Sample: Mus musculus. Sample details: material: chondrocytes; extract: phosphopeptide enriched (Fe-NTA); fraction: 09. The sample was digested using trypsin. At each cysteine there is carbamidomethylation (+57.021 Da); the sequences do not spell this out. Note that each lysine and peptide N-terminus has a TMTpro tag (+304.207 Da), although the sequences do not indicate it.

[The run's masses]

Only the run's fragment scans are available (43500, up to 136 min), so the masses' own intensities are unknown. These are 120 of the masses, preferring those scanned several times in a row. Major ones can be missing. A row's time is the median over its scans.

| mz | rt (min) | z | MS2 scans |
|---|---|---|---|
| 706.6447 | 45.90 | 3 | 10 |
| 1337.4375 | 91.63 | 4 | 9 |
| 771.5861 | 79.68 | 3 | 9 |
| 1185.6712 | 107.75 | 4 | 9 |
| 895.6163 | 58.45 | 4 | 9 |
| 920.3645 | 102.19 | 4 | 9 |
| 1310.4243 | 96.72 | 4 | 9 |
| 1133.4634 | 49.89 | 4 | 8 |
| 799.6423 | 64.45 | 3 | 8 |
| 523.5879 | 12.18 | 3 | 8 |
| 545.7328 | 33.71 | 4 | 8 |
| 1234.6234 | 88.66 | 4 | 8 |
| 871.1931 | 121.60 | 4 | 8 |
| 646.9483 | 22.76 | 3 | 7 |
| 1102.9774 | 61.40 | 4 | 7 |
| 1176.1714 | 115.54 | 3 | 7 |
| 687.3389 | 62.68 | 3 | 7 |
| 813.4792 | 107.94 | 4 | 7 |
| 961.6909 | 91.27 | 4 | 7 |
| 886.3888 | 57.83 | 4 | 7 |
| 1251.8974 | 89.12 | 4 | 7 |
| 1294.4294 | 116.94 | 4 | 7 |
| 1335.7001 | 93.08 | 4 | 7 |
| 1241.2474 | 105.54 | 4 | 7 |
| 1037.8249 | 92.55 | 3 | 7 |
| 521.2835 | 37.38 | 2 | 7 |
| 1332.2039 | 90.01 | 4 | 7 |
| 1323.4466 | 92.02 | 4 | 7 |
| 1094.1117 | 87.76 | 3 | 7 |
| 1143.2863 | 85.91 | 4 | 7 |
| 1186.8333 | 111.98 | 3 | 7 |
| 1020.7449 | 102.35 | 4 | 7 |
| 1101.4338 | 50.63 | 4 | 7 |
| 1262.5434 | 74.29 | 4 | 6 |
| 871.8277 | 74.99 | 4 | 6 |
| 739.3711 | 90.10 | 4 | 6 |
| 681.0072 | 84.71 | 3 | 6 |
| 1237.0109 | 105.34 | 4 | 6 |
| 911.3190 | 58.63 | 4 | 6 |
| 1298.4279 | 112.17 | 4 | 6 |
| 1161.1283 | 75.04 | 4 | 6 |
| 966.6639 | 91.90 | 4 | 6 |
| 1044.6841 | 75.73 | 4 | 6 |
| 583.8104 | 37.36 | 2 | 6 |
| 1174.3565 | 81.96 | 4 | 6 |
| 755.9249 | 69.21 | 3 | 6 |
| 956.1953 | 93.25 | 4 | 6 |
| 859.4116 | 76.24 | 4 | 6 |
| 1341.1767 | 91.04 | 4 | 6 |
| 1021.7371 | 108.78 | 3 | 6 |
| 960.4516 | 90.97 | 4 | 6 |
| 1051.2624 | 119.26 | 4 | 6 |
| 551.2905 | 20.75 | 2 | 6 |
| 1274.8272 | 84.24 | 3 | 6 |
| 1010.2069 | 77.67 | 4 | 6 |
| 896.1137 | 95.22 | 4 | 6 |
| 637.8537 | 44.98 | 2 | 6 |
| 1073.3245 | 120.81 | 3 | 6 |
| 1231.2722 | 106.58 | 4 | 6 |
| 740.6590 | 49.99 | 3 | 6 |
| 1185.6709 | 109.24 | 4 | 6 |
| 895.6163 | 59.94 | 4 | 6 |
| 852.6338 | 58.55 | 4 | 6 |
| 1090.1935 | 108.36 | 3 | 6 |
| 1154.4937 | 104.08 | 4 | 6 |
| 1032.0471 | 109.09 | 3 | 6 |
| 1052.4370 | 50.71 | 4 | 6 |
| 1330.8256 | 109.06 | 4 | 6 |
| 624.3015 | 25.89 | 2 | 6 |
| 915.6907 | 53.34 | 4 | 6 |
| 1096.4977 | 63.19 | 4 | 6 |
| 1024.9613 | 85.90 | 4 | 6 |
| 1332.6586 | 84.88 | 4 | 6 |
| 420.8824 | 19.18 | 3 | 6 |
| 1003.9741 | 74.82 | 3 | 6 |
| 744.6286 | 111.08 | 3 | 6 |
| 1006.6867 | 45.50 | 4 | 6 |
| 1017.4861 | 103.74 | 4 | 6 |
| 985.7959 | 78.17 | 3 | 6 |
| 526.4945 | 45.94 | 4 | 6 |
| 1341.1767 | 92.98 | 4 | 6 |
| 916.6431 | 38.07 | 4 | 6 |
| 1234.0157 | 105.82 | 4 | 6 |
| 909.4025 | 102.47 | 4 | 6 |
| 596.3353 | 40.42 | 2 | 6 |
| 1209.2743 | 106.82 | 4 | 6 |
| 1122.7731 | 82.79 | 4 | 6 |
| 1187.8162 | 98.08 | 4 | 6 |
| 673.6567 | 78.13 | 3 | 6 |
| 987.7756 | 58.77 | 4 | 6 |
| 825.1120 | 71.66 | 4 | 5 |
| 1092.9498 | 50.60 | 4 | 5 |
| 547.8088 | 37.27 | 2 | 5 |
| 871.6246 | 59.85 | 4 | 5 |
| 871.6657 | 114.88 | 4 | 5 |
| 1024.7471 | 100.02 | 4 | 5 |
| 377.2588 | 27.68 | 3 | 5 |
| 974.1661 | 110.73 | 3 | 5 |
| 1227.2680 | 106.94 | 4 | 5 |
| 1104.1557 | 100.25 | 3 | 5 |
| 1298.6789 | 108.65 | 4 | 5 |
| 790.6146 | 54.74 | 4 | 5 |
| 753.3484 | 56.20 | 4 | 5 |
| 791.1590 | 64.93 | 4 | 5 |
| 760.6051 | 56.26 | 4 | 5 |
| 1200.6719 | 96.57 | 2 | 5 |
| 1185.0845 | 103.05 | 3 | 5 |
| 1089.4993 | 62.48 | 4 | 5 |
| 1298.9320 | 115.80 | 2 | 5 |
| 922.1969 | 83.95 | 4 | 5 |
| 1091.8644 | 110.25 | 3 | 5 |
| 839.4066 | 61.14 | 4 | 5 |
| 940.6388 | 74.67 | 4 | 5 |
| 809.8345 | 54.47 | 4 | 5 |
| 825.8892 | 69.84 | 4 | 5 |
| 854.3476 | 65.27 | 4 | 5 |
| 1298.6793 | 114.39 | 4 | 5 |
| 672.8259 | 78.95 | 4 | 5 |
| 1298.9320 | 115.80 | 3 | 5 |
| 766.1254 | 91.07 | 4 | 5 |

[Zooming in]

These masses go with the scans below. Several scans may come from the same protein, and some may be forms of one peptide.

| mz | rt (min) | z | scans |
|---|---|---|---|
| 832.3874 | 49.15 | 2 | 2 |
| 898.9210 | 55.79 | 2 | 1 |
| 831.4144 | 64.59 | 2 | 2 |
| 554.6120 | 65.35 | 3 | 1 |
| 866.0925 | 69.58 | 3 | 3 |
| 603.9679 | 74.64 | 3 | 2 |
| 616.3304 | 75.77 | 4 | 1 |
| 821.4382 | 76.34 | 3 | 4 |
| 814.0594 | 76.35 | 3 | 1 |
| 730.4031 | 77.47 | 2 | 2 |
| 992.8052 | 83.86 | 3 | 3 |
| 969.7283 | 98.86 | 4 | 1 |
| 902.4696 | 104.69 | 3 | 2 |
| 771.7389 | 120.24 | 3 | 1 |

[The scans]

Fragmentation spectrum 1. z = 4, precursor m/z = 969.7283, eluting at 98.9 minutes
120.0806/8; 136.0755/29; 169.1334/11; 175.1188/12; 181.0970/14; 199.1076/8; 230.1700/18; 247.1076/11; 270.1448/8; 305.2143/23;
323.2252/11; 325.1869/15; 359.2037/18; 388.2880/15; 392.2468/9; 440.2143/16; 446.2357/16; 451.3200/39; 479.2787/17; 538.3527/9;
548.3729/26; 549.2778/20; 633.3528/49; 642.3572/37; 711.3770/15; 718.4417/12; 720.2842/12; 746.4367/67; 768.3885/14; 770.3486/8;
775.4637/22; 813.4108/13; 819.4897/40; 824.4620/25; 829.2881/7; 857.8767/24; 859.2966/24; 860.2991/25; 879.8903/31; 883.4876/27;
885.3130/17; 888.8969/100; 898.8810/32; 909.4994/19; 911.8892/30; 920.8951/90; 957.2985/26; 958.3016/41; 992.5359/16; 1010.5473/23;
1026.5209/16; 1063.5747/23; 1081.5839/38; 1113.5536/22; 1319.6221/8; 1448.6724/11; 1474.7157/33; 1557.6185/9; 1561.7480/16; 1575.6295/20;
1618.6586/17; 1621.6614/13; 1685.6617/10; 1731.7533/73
Likeliest peptide: SSPGLYTAPVQDSLQPTAVSPTYSSDIS[+79.9663]PVSPSR
Est. probability: 0.99
Close rivals: nothing close
Protein: a variant or close relative of Synaptopodin (Synpo, E9Q3E2)
Interpreted peaks:
- y1, 175.1188
- y3, 359.2037
- y4, 446.2357
- y6, 642.3572
- b1, 392.2468
- b2, 479.2787
- b4, 633.3528
- b5, 746.4367
- b6, 909.4994
- b7, 1010.5473
- b8, 1081.5839
- y7-H3PO4, 711.3770
- y8-H3PO4, 824.4620
- y10-H3PO4, 1026.5209
- y11-H3PO4, 1113.5536
- y14-H3PO4, 1474.7157
- y15-H3PO4, 1561.7480
- b7-H2O, 992.5359
- b8-H2O, 1063.5747
- a5, 718.4417
- int TAP, 270.1448
- int PVQ, 325.1869
- int PVQD, 440.2143
- Y immonium, 136.0755
- whole tag, 305.2143

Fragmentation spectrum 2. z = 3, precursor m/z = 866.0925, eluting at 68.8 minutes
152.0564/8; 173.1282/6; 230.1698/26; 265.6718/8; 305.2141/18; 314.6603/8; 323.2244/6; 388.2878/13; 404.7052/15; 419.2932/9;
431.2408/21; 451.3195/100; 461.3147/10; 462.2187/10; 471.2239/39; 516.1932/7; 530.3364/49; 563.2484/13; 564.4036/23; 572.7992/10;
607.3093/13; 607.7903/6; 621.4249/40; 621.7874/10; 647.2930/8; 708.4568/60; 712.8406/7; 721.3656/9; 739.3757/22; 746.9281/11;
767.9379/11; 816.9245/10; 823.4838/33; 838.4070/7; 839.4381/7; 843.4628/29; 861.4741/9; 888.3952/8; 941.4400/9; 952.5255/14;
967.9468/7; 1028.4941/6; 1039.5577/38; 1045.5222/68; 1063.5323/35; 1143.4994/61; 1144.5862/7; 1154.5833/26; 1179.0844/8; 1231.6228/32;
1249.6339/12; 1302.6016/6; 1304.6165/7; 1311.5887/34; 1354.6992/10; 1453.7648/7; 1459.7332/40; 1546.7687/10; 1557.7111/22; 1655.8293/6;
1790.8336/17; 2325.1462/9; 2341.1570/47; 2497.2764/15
Likeliest peptide: RS[+79.9663]PTDSDVSLDSEDSGLK
Est. probability: 0.99
Close rivals: nothing close
Protein: Synaptopodin (Synpo, E9Q3E2)
Interpreted peaks:
- y1, 451.3195
- y2, 564.4036
- y3, 621.4249
- y4, 708.4568
- y5, 823.4838
- y6, 952.5255
- y7, 1039.5577
- y8, 1154.5833
- y10, 1354.6992
- y11, 1453.7648
- y13, 1655.8293
- b1, 461.3147
- b2++, 314.6603
- b5, 941.4400
- b5++, 471.2239
- b7, 1143.4994
- b8++, 621.7874
- b11, 1557.7111
- b2-H3PO4, 530.3364
- b2-H3PO4++, 265.6718
- b4-H2O++, 404.7052
- b5-H3PO4, 843.4628
- b5-H2O++, 462.2187
- b7-H3PO4, 1045.5222
- b7-H2O++, 563.2484
- b8-H3PO4, 1144.5862
- b8-H3PO4++, 572.7992
- b9-H3PO4, 1231.6228
- b9-H2O, 1311.5887
- b10-H2O++, 712.8406
- b11-H3PO4, 1459.7332
- b12-H3PO4, 1546.7687
- b13-H3PO4++, 838.4070
- b14-H3PO4, 1790.8336
- b16-H3PO4++, 967.9468
- int PTDSD, 516.1932
- whole tag, 305.2141

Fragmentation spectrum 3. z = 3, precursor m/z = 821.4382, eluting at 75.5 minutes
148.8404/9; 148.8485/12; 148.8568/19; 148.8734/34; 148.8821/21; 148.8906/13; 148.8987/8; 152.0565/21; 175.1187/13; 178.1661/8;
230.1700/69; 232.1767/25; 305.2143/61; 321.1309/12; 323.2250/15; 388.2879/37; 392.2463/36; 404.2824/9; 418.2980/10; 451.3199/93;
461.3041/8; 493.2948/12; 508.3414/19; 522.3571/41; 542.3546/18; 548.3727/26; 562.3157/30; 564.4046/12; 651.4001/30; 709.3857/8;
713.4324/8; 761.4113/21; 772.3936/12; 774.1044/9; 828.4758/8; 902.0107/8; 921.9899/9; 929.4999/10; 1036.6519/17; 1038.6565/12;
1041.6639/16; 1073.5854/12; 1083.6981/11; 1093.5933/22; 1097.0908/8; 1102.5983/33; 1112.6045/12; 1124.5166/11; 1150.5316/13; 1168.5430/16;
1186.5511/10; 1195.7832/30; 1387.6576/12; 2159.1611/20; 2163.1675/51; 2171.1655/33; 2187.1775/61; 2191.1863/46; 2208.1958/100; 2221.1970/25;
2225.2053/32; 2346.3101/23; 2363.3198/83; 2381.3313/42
Likeliest peptide: STS[+79.9663]FTENDLKEAK
Est. probability: 0.98
Close rivals: nothing close
Protein: Synaptopodin (Synpo, E9Q3E2)
Interpreted peaks:
- y1, 451.3199
- y2, 522.3571
- y3, 651.4001
- y4, 1083.6981
- y4++, 542.3546
- y7++, 713.4324
- y9++, 828.4758
- y10++, 902.0107
- b1, 392.2463
- b2, 493.2948
- b3-H3PO4, 562.3157
- b4-H3PO4, 709.3857
- b8-H3PO4, 1168.5430
- b11-H3PO4++, 921.9899
- whole tag, 305.2143

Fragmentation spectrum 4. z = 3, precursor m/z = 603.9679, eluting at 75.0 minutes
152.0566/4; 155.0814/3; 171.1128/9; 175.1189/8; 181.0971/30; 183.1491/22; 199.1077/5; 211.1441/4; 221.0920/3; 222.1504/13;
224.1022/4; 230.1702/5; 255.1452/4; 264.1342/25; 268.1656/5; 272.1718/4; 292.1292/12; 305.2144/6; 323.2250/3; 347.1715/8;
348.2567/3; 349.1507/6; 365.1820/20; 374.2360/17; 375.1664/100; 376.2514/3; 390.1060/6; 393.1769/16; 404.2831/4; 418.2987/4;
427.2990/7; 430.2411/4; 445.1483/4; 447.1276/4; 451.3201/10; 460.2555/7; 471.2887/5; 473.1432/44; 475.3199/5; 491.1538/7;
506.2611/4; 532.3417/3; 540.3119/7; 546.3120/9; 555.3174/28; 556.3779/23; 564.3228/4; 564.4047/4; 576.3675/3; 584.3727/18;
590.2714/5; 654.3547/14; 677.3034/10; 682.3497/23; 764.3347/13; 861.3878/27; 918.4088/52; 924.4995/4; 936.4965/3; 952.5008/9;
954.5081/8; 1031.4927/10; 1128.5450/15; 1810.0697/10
Likeliest peptide: S[+79.9663]PLPIGPSSCASPR
Est. probability: 0.99
Close rivals: nothing close
Protein: Synaptopodin (Synpo, E9Q3E2)
Interpreted peaks:
- y1, 175.1189
- y2, 272.1718
- y4, 430.2411
- y5, 590.2714
- y6, 677.3034
- y7, 764.3347
- y8, 861.3878
- y9, 918.4088
- y10, 1031.4927
- y11, 1128.5450
- b3, 682.3497
- y2-NH3, 255.1452
- b2-H3PO4, 471.2887
- b3-H3PO4, 584.3727
- a3, 654.3547
- int PIG, 268.1656
- whole tag, 305.2144

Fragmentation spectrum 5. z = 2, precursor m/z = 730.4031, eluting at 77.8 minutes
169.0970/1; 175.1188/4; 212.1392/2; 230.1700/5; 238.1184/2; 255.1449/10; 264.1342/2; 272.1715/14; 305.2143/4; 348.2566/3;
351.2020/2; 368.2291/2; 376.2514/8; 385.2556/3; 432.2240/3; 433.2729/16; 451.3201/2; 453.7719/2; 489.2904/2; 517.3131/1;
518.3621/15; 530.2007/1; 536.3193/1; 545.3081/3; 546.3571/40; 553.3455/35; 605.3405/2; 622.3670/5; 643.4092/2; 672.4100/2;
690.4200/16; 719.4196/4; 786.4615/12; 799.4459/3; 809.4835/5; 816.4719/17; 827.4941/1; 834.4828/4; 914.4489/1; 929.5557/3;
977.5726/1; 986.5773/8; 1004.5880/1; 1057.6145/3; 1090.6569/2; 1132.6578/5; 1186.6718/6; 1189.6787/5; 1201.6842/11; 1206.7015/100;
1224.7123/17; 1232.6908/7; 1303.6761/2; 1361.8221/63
Likeliest peptide: AGLPPS[+79.9663]PALPR
Est. probability: 0.99
Close rivals: nothing close
Protein: Synaptopodin (Synpo, E9Q3E2)
Interpreted peaks:
- y1, 175.1188
- y2, 272.1715
- y3, 385.2556
- y5, 553.3455
- y8, 914.4489
- b1, 376.2514
- b2, 433.2729
- b3, 546.3571
- b4, 643.4092
- y2-NH3, 255.1449
- y3-NH3, 368.2291
- y5-NH3, 536.3193
- y6-H3PO4, 622.3670
- y7-H3PO4, 719.4196
- y8-H3PO4, 816.4719
- y9-H3PO4, 929.5557
- y10-H3PO4, 986.5773
- b6-H3PO4, 809.4835
- b8-H3PO4, 977.5726
- b9-H3PO4, 1090.6569
- a1, 348.2566
- a3, 518.3621
- int PA, 169.0970
- int PPS[+79.9663]PA, 530.2007
- whole tag, 305.2143

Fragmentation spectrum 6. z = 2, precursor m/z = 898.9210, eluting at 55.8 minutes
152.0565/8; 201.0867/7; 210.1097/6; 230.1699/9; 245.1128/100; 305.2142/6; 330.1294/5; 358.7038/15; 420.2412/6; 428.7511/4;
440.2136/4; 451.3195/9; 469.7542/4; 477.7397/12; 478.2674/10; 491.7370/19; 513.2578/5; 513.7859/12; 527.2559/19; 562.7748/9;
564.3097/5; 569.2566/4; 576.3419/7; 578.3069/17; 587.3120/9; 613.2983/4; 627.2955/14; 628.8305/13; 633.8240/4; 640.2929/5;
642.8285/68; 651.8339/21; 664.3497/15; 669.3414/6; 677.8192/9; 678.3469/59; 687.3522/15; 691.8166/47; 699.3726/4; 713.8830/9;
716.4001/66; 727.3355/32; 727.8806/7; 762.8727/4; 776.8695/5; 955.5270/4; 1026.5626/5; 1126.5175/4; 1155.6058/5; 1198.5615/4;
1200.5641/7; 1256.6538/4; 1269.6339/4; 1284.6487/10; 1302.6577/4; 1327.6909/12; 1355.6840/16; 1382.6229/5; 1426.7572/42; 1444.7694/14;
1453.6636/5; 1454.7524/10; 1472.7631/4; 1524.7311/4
Likeliest peptide: DRAS[+79.9663]PAAAEEAVPE
Est. probability: 0.99
Close rivals: nothing close
Protein: Synaptopodin (Synpo, E9Q3E2)
Interpreted peaks:
- y2, 245.1128
- b1, 420.2412
- b2, 576.3419
- b7++, 527.2559
- b8++, 562.7748
- b9++, 627.2955
- b10, 1382.6229
- b10++, 691.8166
- b11, 1453.6636
- b11++, 727.3355
- b12++, 776.8695
- b4-H3PO4, 716.4001
- b7-H3PO4, 955.5270
- b7-H3PO4++, 478.2674
- b8-H3PO4, 1026.5626
- b8-H3PO4++, 513.7859
- b9-H3PO4, 1155.6058
- b9-H3PO4++, 578.3069
- b10-H3PO4, 1284.6487
- b10-H3PO4++, 642.8285
- b11-H3PO4, 1355.6840
- b11-H3PO4++, 678.3469
- b12-H3PO4, 1454.7524
- b12-H3PO4++, 727.8806
- int AE, 201.0867
- int AEE, 330.1294
- int PAAAE, 440.2136
- int PAAAEE, 569.2566
- whole tag, 305.2142

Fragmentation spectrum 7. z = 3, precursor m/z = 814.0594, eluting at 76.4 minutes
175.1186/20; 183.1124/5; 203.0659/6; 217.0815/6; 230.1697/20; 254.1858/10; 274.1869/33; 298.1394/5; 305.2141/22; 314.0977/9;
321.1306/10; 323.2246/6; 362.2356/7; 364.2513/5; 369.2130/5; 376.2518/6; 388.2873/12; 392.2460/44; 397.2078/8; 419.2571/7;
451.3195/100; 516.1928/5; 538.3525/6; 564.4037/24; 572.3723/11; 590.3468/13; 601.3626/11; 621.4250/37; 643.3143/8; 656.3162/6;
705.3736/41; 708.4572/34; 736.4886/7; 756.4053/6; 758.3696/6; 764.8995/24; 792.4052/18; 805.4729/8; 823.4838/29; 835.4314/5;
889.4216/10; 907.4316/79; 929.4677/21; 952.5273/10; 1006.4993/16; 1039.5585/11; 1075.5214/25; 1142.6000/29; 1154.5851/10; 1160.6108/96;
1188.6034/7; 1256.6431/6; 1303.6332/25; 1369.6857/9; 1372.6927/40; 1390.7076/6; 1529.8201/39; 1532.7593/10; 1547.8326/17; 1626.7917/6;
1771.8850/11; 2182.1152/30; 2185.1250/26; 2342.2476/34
Compared with scan 2, this peptide measures about 156.10 Da lighter. The peaks in common include that scan's y1, y2, y3, y4, y5, y6, y7 and y8.
Likeliest peptide: SPTDSDVS[+79.9663]LDSEDSGLK
Est. probability: 0.99
Close rivals: nothing close
Protein: Synaptopodin (Synpo, E9Q3E2)
Interpreted peaks:
- y1, 451.3195
- y2, 564.4037
- y3, 621.4250
- y4, 708.4572
- y5, 823.4838
- y6, 952.5273
- y7, 1039.5585
- y8, 1154.5851
- b1, 392.2460
- b3, 590.3468
- b4, 705.3736
- b5, 792.4052
- b6, 907.4316
- b7, 1006.4993
- y5-H2O, 805.4729
- y11-H2O++, 758.3696
- b6-H2O, 889.4216
- b8-H3PO4, 1075.5214
- b9-H3PO4, 1188.6034
- b10-H3PO4, 1303.6332
- a1, 364.2513
- int DS, 203.0659
- int TD, 217.0815
- int PTDSD, 516.1928
- whole tag, 305.2141

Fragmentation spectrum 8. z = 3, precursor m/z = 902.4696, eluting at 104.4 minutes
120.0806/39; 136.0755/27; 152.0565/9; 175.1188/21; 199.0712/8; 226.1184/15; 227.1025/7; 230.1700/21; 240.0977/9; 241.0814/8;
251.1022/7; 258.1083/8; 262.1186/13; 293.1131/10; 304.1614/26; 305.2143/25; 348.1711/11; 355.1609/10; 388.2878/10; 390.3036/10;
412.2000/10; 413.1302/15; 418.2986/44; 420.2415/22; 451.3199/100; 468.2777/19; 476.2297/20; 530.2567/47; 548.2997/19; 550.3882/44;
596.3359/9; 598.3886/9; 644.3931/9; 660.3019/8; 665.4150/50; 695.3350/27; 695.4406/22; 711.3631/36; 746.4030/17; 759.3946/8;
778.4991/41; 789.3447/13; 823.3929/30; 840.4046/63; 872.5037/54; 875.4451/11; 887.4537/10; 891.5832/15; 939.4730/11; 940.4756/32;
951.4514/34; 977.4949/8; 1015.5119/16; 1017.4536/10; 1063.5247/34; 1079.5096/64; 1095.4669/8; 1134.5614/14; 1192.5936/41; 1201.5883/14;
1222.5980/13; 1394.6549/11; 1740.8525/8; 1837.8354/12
Likeliest peptide: DQM[+15.9949]QQQLSDYEQLLDVK
Est. probability: 0.99
Close rivals: nothing close
Protein: Lamin-B1 (Lmnb1, P14733)
Interpreted peaks:
- y1, 451.3199
- y2, 550.3882
- y3, 665.4150
- y4, 778.4991
- y5, 891.5832
- b1, 420.2415
- b2, 548.2997
- b3, 695.3350
- b4, 823.3929
- b5, 951.4514
- b6, 1079.5096
- b7, 1192.5936
- b9, 1394.6549
- b4-CH4SO, 759.3946
- b5-CH4SO, 887.4537
- b6-CH4SO, 1015.5119
- Y immonium, 136.0755
- whole tag, 305.2143

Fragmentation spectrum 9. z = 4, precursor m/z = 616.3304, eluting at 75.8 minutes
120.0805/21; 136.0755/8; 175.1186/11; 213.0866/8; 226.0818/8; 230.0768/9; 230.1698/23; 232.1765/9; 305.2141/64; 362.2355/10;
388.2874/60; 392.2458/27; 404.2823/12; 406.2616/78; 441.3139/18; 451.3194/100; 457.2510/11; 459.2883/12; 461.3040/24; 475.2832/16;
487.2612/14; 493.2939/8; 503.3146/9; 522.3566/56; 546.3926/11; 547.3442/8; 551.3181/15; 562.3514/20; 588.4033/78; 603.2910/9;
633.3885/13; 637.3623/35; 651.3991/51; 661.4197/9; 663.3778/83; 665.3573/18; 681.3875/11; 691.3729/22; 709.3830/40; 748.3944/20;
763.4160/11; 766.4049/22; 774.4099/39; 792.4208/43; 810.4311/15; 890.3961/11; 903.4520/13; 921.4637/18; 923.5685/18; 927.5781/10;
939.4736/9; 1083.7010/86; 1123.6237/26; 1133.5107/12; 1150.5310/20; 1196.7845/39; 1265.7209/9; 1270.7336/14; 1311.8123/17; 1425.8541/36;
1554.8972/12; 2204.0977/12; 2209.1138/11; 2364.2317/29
The same neutral mass as scan 3, at another charge and at about the same time. The peaks in common include that scan's b1, b2, y1, y2, y3 and y4.
Likeliest peptide: STS[+79.9663]FTENDLKEAK
Est. probability: 0.95
Close rivals: nothing close
Protein: Synaptopodin (Synpo, E9Q3E2)
Interpreted peaks:
- y1, 451.3194
- y2, 522.3566
- y3, 651.3991
- y4, 1083.7010
- y5, 1196.7845
- y6, 1311.8123
- y7, 1425.8541
- y8, 1554.8972
- b1, 392.2458
- b2, 493.2939
- y3-H2O, 633.3885
- b2-H2O, 475.2832
- b4-H3PO4, 709.3830
- b5-H3PO4, 810.4311
- b5-H2O, 890.3961
- b6-H3PO4, 939.4736
- int DLK, 661.4197
- F immonium, 120.0805
- whole tag, 305.2141

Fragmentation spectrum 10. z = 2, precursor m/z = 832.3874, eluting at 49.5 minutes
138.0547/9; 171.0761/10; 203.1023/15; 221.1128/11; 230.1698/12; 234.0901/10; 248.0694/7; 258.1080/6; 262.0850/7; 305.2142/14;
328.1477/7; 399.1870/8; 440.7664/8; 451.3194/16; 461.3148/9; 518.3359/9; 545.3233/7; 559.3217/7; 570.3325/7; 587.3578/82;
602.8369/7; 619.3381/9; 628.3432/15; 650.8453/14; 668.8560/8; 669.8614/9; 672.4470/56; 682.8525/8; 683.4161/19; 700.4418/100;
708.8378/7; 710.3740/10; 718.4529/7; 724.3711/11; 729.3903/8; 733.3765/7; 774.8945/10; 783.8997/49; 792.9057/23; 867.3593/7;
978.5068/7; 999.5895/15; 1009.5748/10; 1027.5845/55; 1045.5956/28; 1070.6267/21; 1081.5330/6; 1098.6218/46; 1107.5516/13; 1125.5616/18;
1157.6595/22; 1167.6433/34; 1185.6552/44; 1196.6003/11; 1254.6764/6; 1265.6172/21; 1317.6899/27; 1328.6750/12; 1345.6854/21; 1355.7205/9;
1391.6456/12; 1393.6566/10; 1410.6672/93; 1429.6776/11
Likeliest peptide: RGS[+79.9663]LPTEASCTT
Est. probability: 0.75
Close rivals: RGSLPT[+79.9663]EASCTT, probability 0.25
The doubt is over which residue is modified.
Protein: Synaptopodin (Synpo, E9Q3E2)
Interpreted peaks for the first candidate:
- y2, 221.1128
- b1, 461.3148
- b2, 518.3359
- b7, 1125.5616
- b8, 1196.6003
- y2-H2O, 203.1023
- b3-H3PO4, 587.3578
- b4-H3PO4, 700.4418
- b6-H2O, 978.5068
- b7-H3PO4, 1027.5845
- b7-H2O, 1107.5516
- b8-H3PO4, 1098.6218
- b9-H3PO4, 1185.6552
- b9-H2O, 1265.6172
- b10-H3PO4, 1345.6854
- int PTE, 328.1477
- int PTEA, 399.1870
- whole tag, 305.2142

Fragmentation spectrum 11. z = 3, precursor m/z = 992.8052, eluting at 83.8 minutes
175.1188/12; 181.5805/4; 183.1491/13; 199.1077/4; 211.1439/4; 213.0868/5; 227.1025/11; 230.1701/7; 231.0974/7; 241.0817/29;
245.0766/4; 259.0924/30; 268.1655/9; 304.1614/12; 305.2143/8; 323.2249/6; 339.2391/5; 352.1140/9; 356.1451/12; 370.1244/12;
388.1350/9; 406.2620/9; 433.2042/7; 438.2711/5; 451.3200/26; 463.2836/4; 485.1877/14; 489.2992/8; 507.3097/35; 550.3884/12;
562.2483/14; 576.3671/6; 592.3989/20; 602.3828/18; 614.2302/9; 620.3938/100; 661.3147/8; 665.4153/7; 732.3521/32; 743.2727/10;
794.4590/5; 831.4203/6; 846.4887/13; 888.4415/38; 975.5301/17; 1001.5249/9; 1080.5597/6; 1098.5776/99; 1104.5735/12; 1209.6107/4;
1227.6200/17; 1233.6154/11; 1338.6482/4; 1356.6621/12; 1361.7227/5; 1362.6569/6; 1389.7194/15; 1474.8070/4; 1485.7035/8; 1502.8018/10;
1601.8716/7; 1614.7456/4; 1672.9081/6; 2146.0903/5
Likeliest peptide: TTIPEEEEEEEEEPIGVAVEEER
Est. probability: 0.99
Close rivals: nothing close
Protein: Lamin-B1 (Lmnb1, P14733)
Interpreted peaks:
- y1, 175.1188
- y2, 304.1614
- y3, 433.2042
- y4, 562.2483
- y5, 661.3147
- y6, 732.3521
- y7, 831.4203
- y8, 888.4415
- y9, 1001.5249
- y10, 1098.5776
- y11, 1227.6200
- y12, 1356.6621
- y13, 1485.7035
- y14, 1614.7456
- b1, 406.2620
- b2, 507.3097
- b3, 620.3938
- b5, 846.4887
- b6, 975.5301
- b7, 1104.5735
- b8, 1233.6154
- b9, 1362.6569
- y10-H2O, 1080.5597
- y11-H2O, 1209.6107
- y12-H2O, 1338.6482
- b2-H2O, 489.2992
- b3-H2O, 602.3828
- a3, 592.3989
- int IP-CO, 183.1491
- int PE-CO, 199.1077
- int IP, 211.1439
- int PE, 227.1025
- int EE-CO, 231.0974
- int EE-H2O, 241.0817
- int EE, 259.0924
- int PIG, 268.1655
- int PEE, 356.1451
- int EEE-H2O, 370.1244
- int EEE, 388.1350
- int PIGVA, 438.2711
- int PEEE, 485.1877
- int PEEEE, 614.2302
- int PEEEEE, 743.2727
- whole tag, 305.2143

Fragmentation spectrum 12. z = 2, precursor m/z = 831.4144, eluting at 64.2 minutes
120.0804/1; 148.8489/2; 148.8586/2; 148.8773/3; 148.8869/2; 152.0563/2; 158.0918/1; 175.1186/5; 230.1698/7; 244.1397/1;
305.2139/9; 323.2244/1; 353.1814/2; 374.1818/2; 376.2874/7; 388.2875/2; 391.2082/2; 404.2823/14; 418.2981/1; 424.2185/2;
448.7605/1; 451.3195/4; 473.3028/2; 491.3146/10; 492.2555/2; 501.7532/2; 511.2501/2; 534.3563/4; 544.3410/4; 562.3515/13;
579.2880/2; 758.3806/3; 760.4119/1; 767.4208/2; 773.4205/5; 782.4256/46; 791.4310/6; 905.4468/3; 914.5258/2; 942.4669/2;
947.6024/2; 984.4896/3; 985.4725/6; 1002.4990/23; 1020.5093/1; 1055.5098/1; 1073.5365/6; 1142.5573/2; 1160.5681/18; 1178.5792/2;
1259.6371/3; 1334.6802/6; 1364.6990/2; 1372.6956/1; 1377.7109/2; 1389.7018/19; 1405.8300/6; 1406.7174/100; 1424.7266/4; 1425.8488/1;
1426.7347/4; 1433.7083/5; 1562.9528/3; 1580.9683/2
Likeliest peptide: VSAPPSAASTFS[+79.9663]R
Est. probability: 0.95
Close rivals: nothing close
Protein: Synaptopodin (Synpo, E9Q3E2)
Interpreted peaks:
- y1, 175.1186
- b1, 404.2823
- b2, 491.3146
- b3, 562.3515
- b7, 914.5258
- y1-NH3, 158.0918
- y2-H3PO4, 244.1397
- y3-H3PO4, 391.2082
- y4-H3PO4, 492.2555
- y5-H3PO4, 579.2880
- y9-H3PO4, 905.4468
- y10-H3PO4, 1002.4990
- y10-H3PO4++, 501.7532
- y11-H3PO4, 1073.5365
- y12-H3PO4, 1160.5681
- b2-H2O, 473.3028
- b3-H2O, 544.3410
- a1, 376.2874
- a3, 534.3563
- precursor-H3PO4++, 782.4256
- int SAPP, 353.1814
- int PPSAA, 424.2185
- int PPSAAS, 511.2501
- F immonium, 120.0804
- whole tag, 305.2139

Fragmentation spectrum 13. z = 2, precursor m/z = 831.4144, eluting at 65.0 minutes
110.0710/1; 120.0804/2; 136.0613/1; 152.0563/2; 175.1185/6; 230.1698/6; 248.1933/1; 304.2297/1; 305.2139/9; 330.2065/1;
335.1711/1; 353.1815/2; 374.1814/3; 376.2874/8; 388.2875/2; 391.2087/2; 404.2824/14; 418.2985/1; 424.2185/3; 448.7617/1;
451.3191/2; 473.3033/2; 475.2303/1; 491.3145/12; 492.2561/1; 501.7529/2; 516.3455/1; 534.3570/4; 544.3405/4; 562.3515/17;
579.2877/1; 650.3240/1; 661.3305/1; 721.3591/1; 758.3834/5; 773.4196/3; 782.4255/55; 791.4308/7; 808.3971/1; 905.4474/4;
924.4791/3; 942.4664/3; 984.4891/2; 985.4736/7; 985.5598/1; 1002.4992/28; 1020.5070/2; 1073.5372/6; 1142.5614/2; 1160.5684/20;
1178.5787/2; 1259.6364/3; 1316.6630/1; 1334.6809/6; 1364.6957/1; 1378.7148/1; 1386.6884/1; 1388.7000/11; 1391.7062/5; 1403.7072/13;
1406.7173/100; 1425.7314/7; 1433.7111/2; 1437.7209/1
Same precursor as scan 12. The peaks in common include scan 12's b1, b2, b3 and y1.
Likeliest peptide: VSAPPSAASTFS[+79.9663]R
Est. probability: 0.85
Close rivals: VSAPPSAAST[+79.9663]FSR, probability 0.15
The doubt is over which residue is modified.
Protein: Synaptopodin (Synpo, E9Q3E2)
Interpreted peaks for the first candidate:
- y1, 175.1185
- b1, 404.2824
- b2, 491.3145
- b3, 562.3515
- b8, 985.5598
- y3-H3PO4, 391.2087
- y4-H3PO4, 492.2561
- y5-H3PO4, 579.2877
- y6-H3PO4, 650.3240
- y7-H3PO4, 721.3591
- y8-H3PO4, 808.3971
- y9-H3PO4, 905.4474
- y10-H3PO4, 1002.4992
- y10-H3PO4++, 501.7529
- y11-H3PO4, 1073.5372
- y12-H3PO4, 1160.5684
- b2-H2O, 473.3033
- b3-H2O, 544.3405
- a1, 376.2874
- a3, 534.3570
- precursor-H3PO4++, 782.4255
- int SAPP, 353.1815
- int PPSAA, 424.2185
- F immonium, 120.0804
- whole tag, 305.2139

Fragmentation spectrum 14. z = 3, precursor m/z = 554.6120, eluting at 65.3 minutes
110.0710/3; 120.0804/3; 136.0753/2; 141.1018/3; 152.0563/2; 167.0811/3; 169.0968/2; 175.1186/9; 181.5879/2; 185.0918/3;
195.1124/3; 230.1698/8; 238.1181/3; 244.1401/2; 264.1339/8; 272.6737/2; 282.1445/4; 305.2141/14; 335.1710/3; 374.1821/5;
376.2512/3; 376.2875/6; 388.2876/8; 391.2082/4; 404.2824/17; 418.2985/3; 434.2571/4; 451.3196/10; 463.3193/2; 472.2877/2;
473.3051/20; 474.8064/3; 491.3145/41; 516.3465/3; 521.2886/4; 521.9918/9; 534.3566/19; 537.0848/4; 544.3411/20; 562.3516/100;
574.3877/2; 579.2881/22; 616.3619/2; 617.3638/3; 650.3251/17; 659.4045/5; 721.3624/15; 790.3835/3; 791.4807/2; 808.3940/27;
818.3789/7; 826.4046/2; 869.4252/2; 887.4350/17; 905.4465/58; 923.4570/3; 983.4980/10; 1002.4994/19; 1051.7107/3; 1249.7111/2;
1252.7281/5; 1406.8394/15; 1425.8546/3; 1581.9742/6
Same neutral mass as scan 12, at another charge. Shared peaks include scan 12's b1, b2, b3 and y1.
Likeliest peptide: VSAPPSAASTFS[+79.9663]R
Est. probability: 0.95
Close rivals: nothing close
Protein: Synaptopodin (Synpo, E9Q3E2)
Interpreted peaks:
- y1, 175.1186
- b1, 404.2824
- b2, 491.3145
- b3, 562.3516
- b4, 659.4045
- y2-H3PO4, 244.1401
- y3-H3PO4, 391.2082
- y5-H3PO4, 579.2881
- y6-H3PO4, 650.3251
- y7-H3PO4, 721.3624
- y8-H3PO4, 808.3940
- y9-H3PO4, 905.4465
- y10-H3PO4, 1002.4994
- b2-H2O, 473.3051
- b3-H2O, 544.3411
- a1, 376.2875
- a2, 463.3193
- a3, 534.3566
- int AP-CO, 141.1018
- int PS-H2O, 167.0811
- int AP, 169.0968
- int PS, 185.0918
- int PP, 195.1124
- int PPS-H2O, 264.1339
- int PPS, 282.1445
- F immonium, 120.0804
- whole tag, 305.2141

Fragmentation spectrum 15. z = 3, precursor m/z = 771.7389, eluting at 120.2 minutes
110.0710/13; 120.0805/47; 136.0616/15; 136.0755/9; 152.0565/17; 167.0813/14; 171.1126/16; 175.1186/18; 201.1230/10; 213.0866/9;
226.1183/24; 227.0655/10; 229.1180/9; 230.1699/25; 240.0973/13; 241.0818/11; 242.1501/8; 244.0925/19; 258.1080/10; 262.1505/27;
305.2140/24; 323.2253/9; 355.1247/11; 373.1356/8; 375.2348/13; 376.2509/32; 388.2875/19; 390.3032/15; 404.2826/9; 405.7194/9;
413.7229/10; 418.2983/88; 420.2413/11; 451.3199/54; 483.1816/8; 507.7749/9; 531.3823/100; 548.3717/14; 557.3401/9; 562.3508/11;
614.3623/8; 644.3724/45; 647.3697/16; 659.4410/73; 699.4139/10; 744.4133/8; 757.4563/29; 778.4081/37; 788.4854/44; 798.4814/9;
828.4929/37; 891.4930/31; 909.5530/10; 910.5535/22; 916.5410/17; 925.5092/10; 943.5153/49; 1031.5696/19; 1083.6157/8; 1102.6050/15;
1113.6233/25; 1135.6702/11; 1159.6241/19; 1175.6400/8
Likeliest peptide: IIQEQDAGLDALSS[+79.9663]IISR
Est. probability: 0.90
Close rivals: IIQEQDAGLDALS[+79.9663]SIISR, probability 0.05
The doubt is over which residue is modified.
Protein: Syntaxin-8 (Stx8, O88983)
Interpreted peaks for the first candidate:
- y1, 175.1186
- y2, 262.1505
- y3, 375.2348
- b1, 418.2983
- b2, 531.3823
- b3, 659.4410
- b4, 788.4854
- b5, 916.5410
- b6, 1031.5696
- b7, 1102.6050
- b8, 1159.6241
- y5-H3PO4, 557.3401
- y6-H3PO4, 644.3724
- y7-H3PO4, 757.4563
- y8-H3PO4, 828.4929
- y9-H3PO4, 943.5153
- y11-H3PO4, 1113.6233
- a1, 390.3032
- int GL, 171.1126
- int LS, 201.1230
- int LD, 229.1180
- int QE-H2O, 240.0973
- int IQ, 242.1501
- int QD, 244.0925
- int QE, 258.1080
- int EQD-H2O, 355.1247
- int EQD, 373.1356
- whole tag, 305.2140

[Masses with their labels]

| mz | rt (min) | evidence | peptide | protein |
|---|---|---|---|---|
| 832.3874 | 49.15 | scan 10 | RGS[+79.9663]LPTEASCTT (site uncertain) | Synpo |
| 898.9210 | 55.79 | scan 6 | DRAS[+79.9663]PAAAEEAVPE | Synpo |
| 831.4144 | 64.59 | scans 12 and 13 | VSAPPSAASTFS[+79.9663]R | Synpo |
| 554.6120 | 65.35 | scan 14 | VSAPPSAASTFS[+79.9663]R | Synpo |
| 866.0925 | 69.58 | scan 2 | RS[+79.9663]PTDSDVSLDSEDSGLK | Synpo |
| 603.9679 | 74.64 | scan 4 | S[+79.9663]PLPIGPSSCASPR | Synpo |
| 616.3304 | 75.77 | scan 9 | STS[+79.9663]FTENDLKEAK | Synpo |
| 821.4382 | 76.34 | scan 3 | STS[+79.9663]FTENDLKEAK | Synpo |
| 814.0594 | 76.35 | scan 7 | SPTDSDVS[+79.9663]LDSEDSGLK | Synpo |
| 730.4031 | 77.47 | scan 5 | AGLPPS[+79.9663]PALPR | Synpo |
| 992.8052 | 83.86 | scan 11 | TTIPEEEEEEEEEPIGVAVEEER | Lmnb1 |
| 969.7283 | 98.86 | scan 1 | SSPGLYTAPVQDSLQPTAVSPTYSSDIS[+79.9663]PVSPSR | a variant or close relative of Synpo |
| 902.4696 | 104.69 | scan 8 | DQM[+15.9949]QQQLSDYEQLLDVK | Lmnb1 |
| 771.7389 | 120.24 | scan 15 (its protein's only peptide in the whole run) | IIQEQDAGLDALSS[+79.9663]IISR (site uncertain) | Stx8 (rests on one peptide) |

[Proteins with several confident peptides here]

- Scans 1, 2, 3, 4, 5, 6, 7, 9, 10, 12, 13 and 14: 9 peptides of Synaptopodin (Synpo, E9Q3E2) or of its close relatives.
- Scans 8 and 11: 2 peptides of Lamin-B1 (Lmnb1, P14733). These scans cover residues 352-368 and 549-571 of its 588 residues.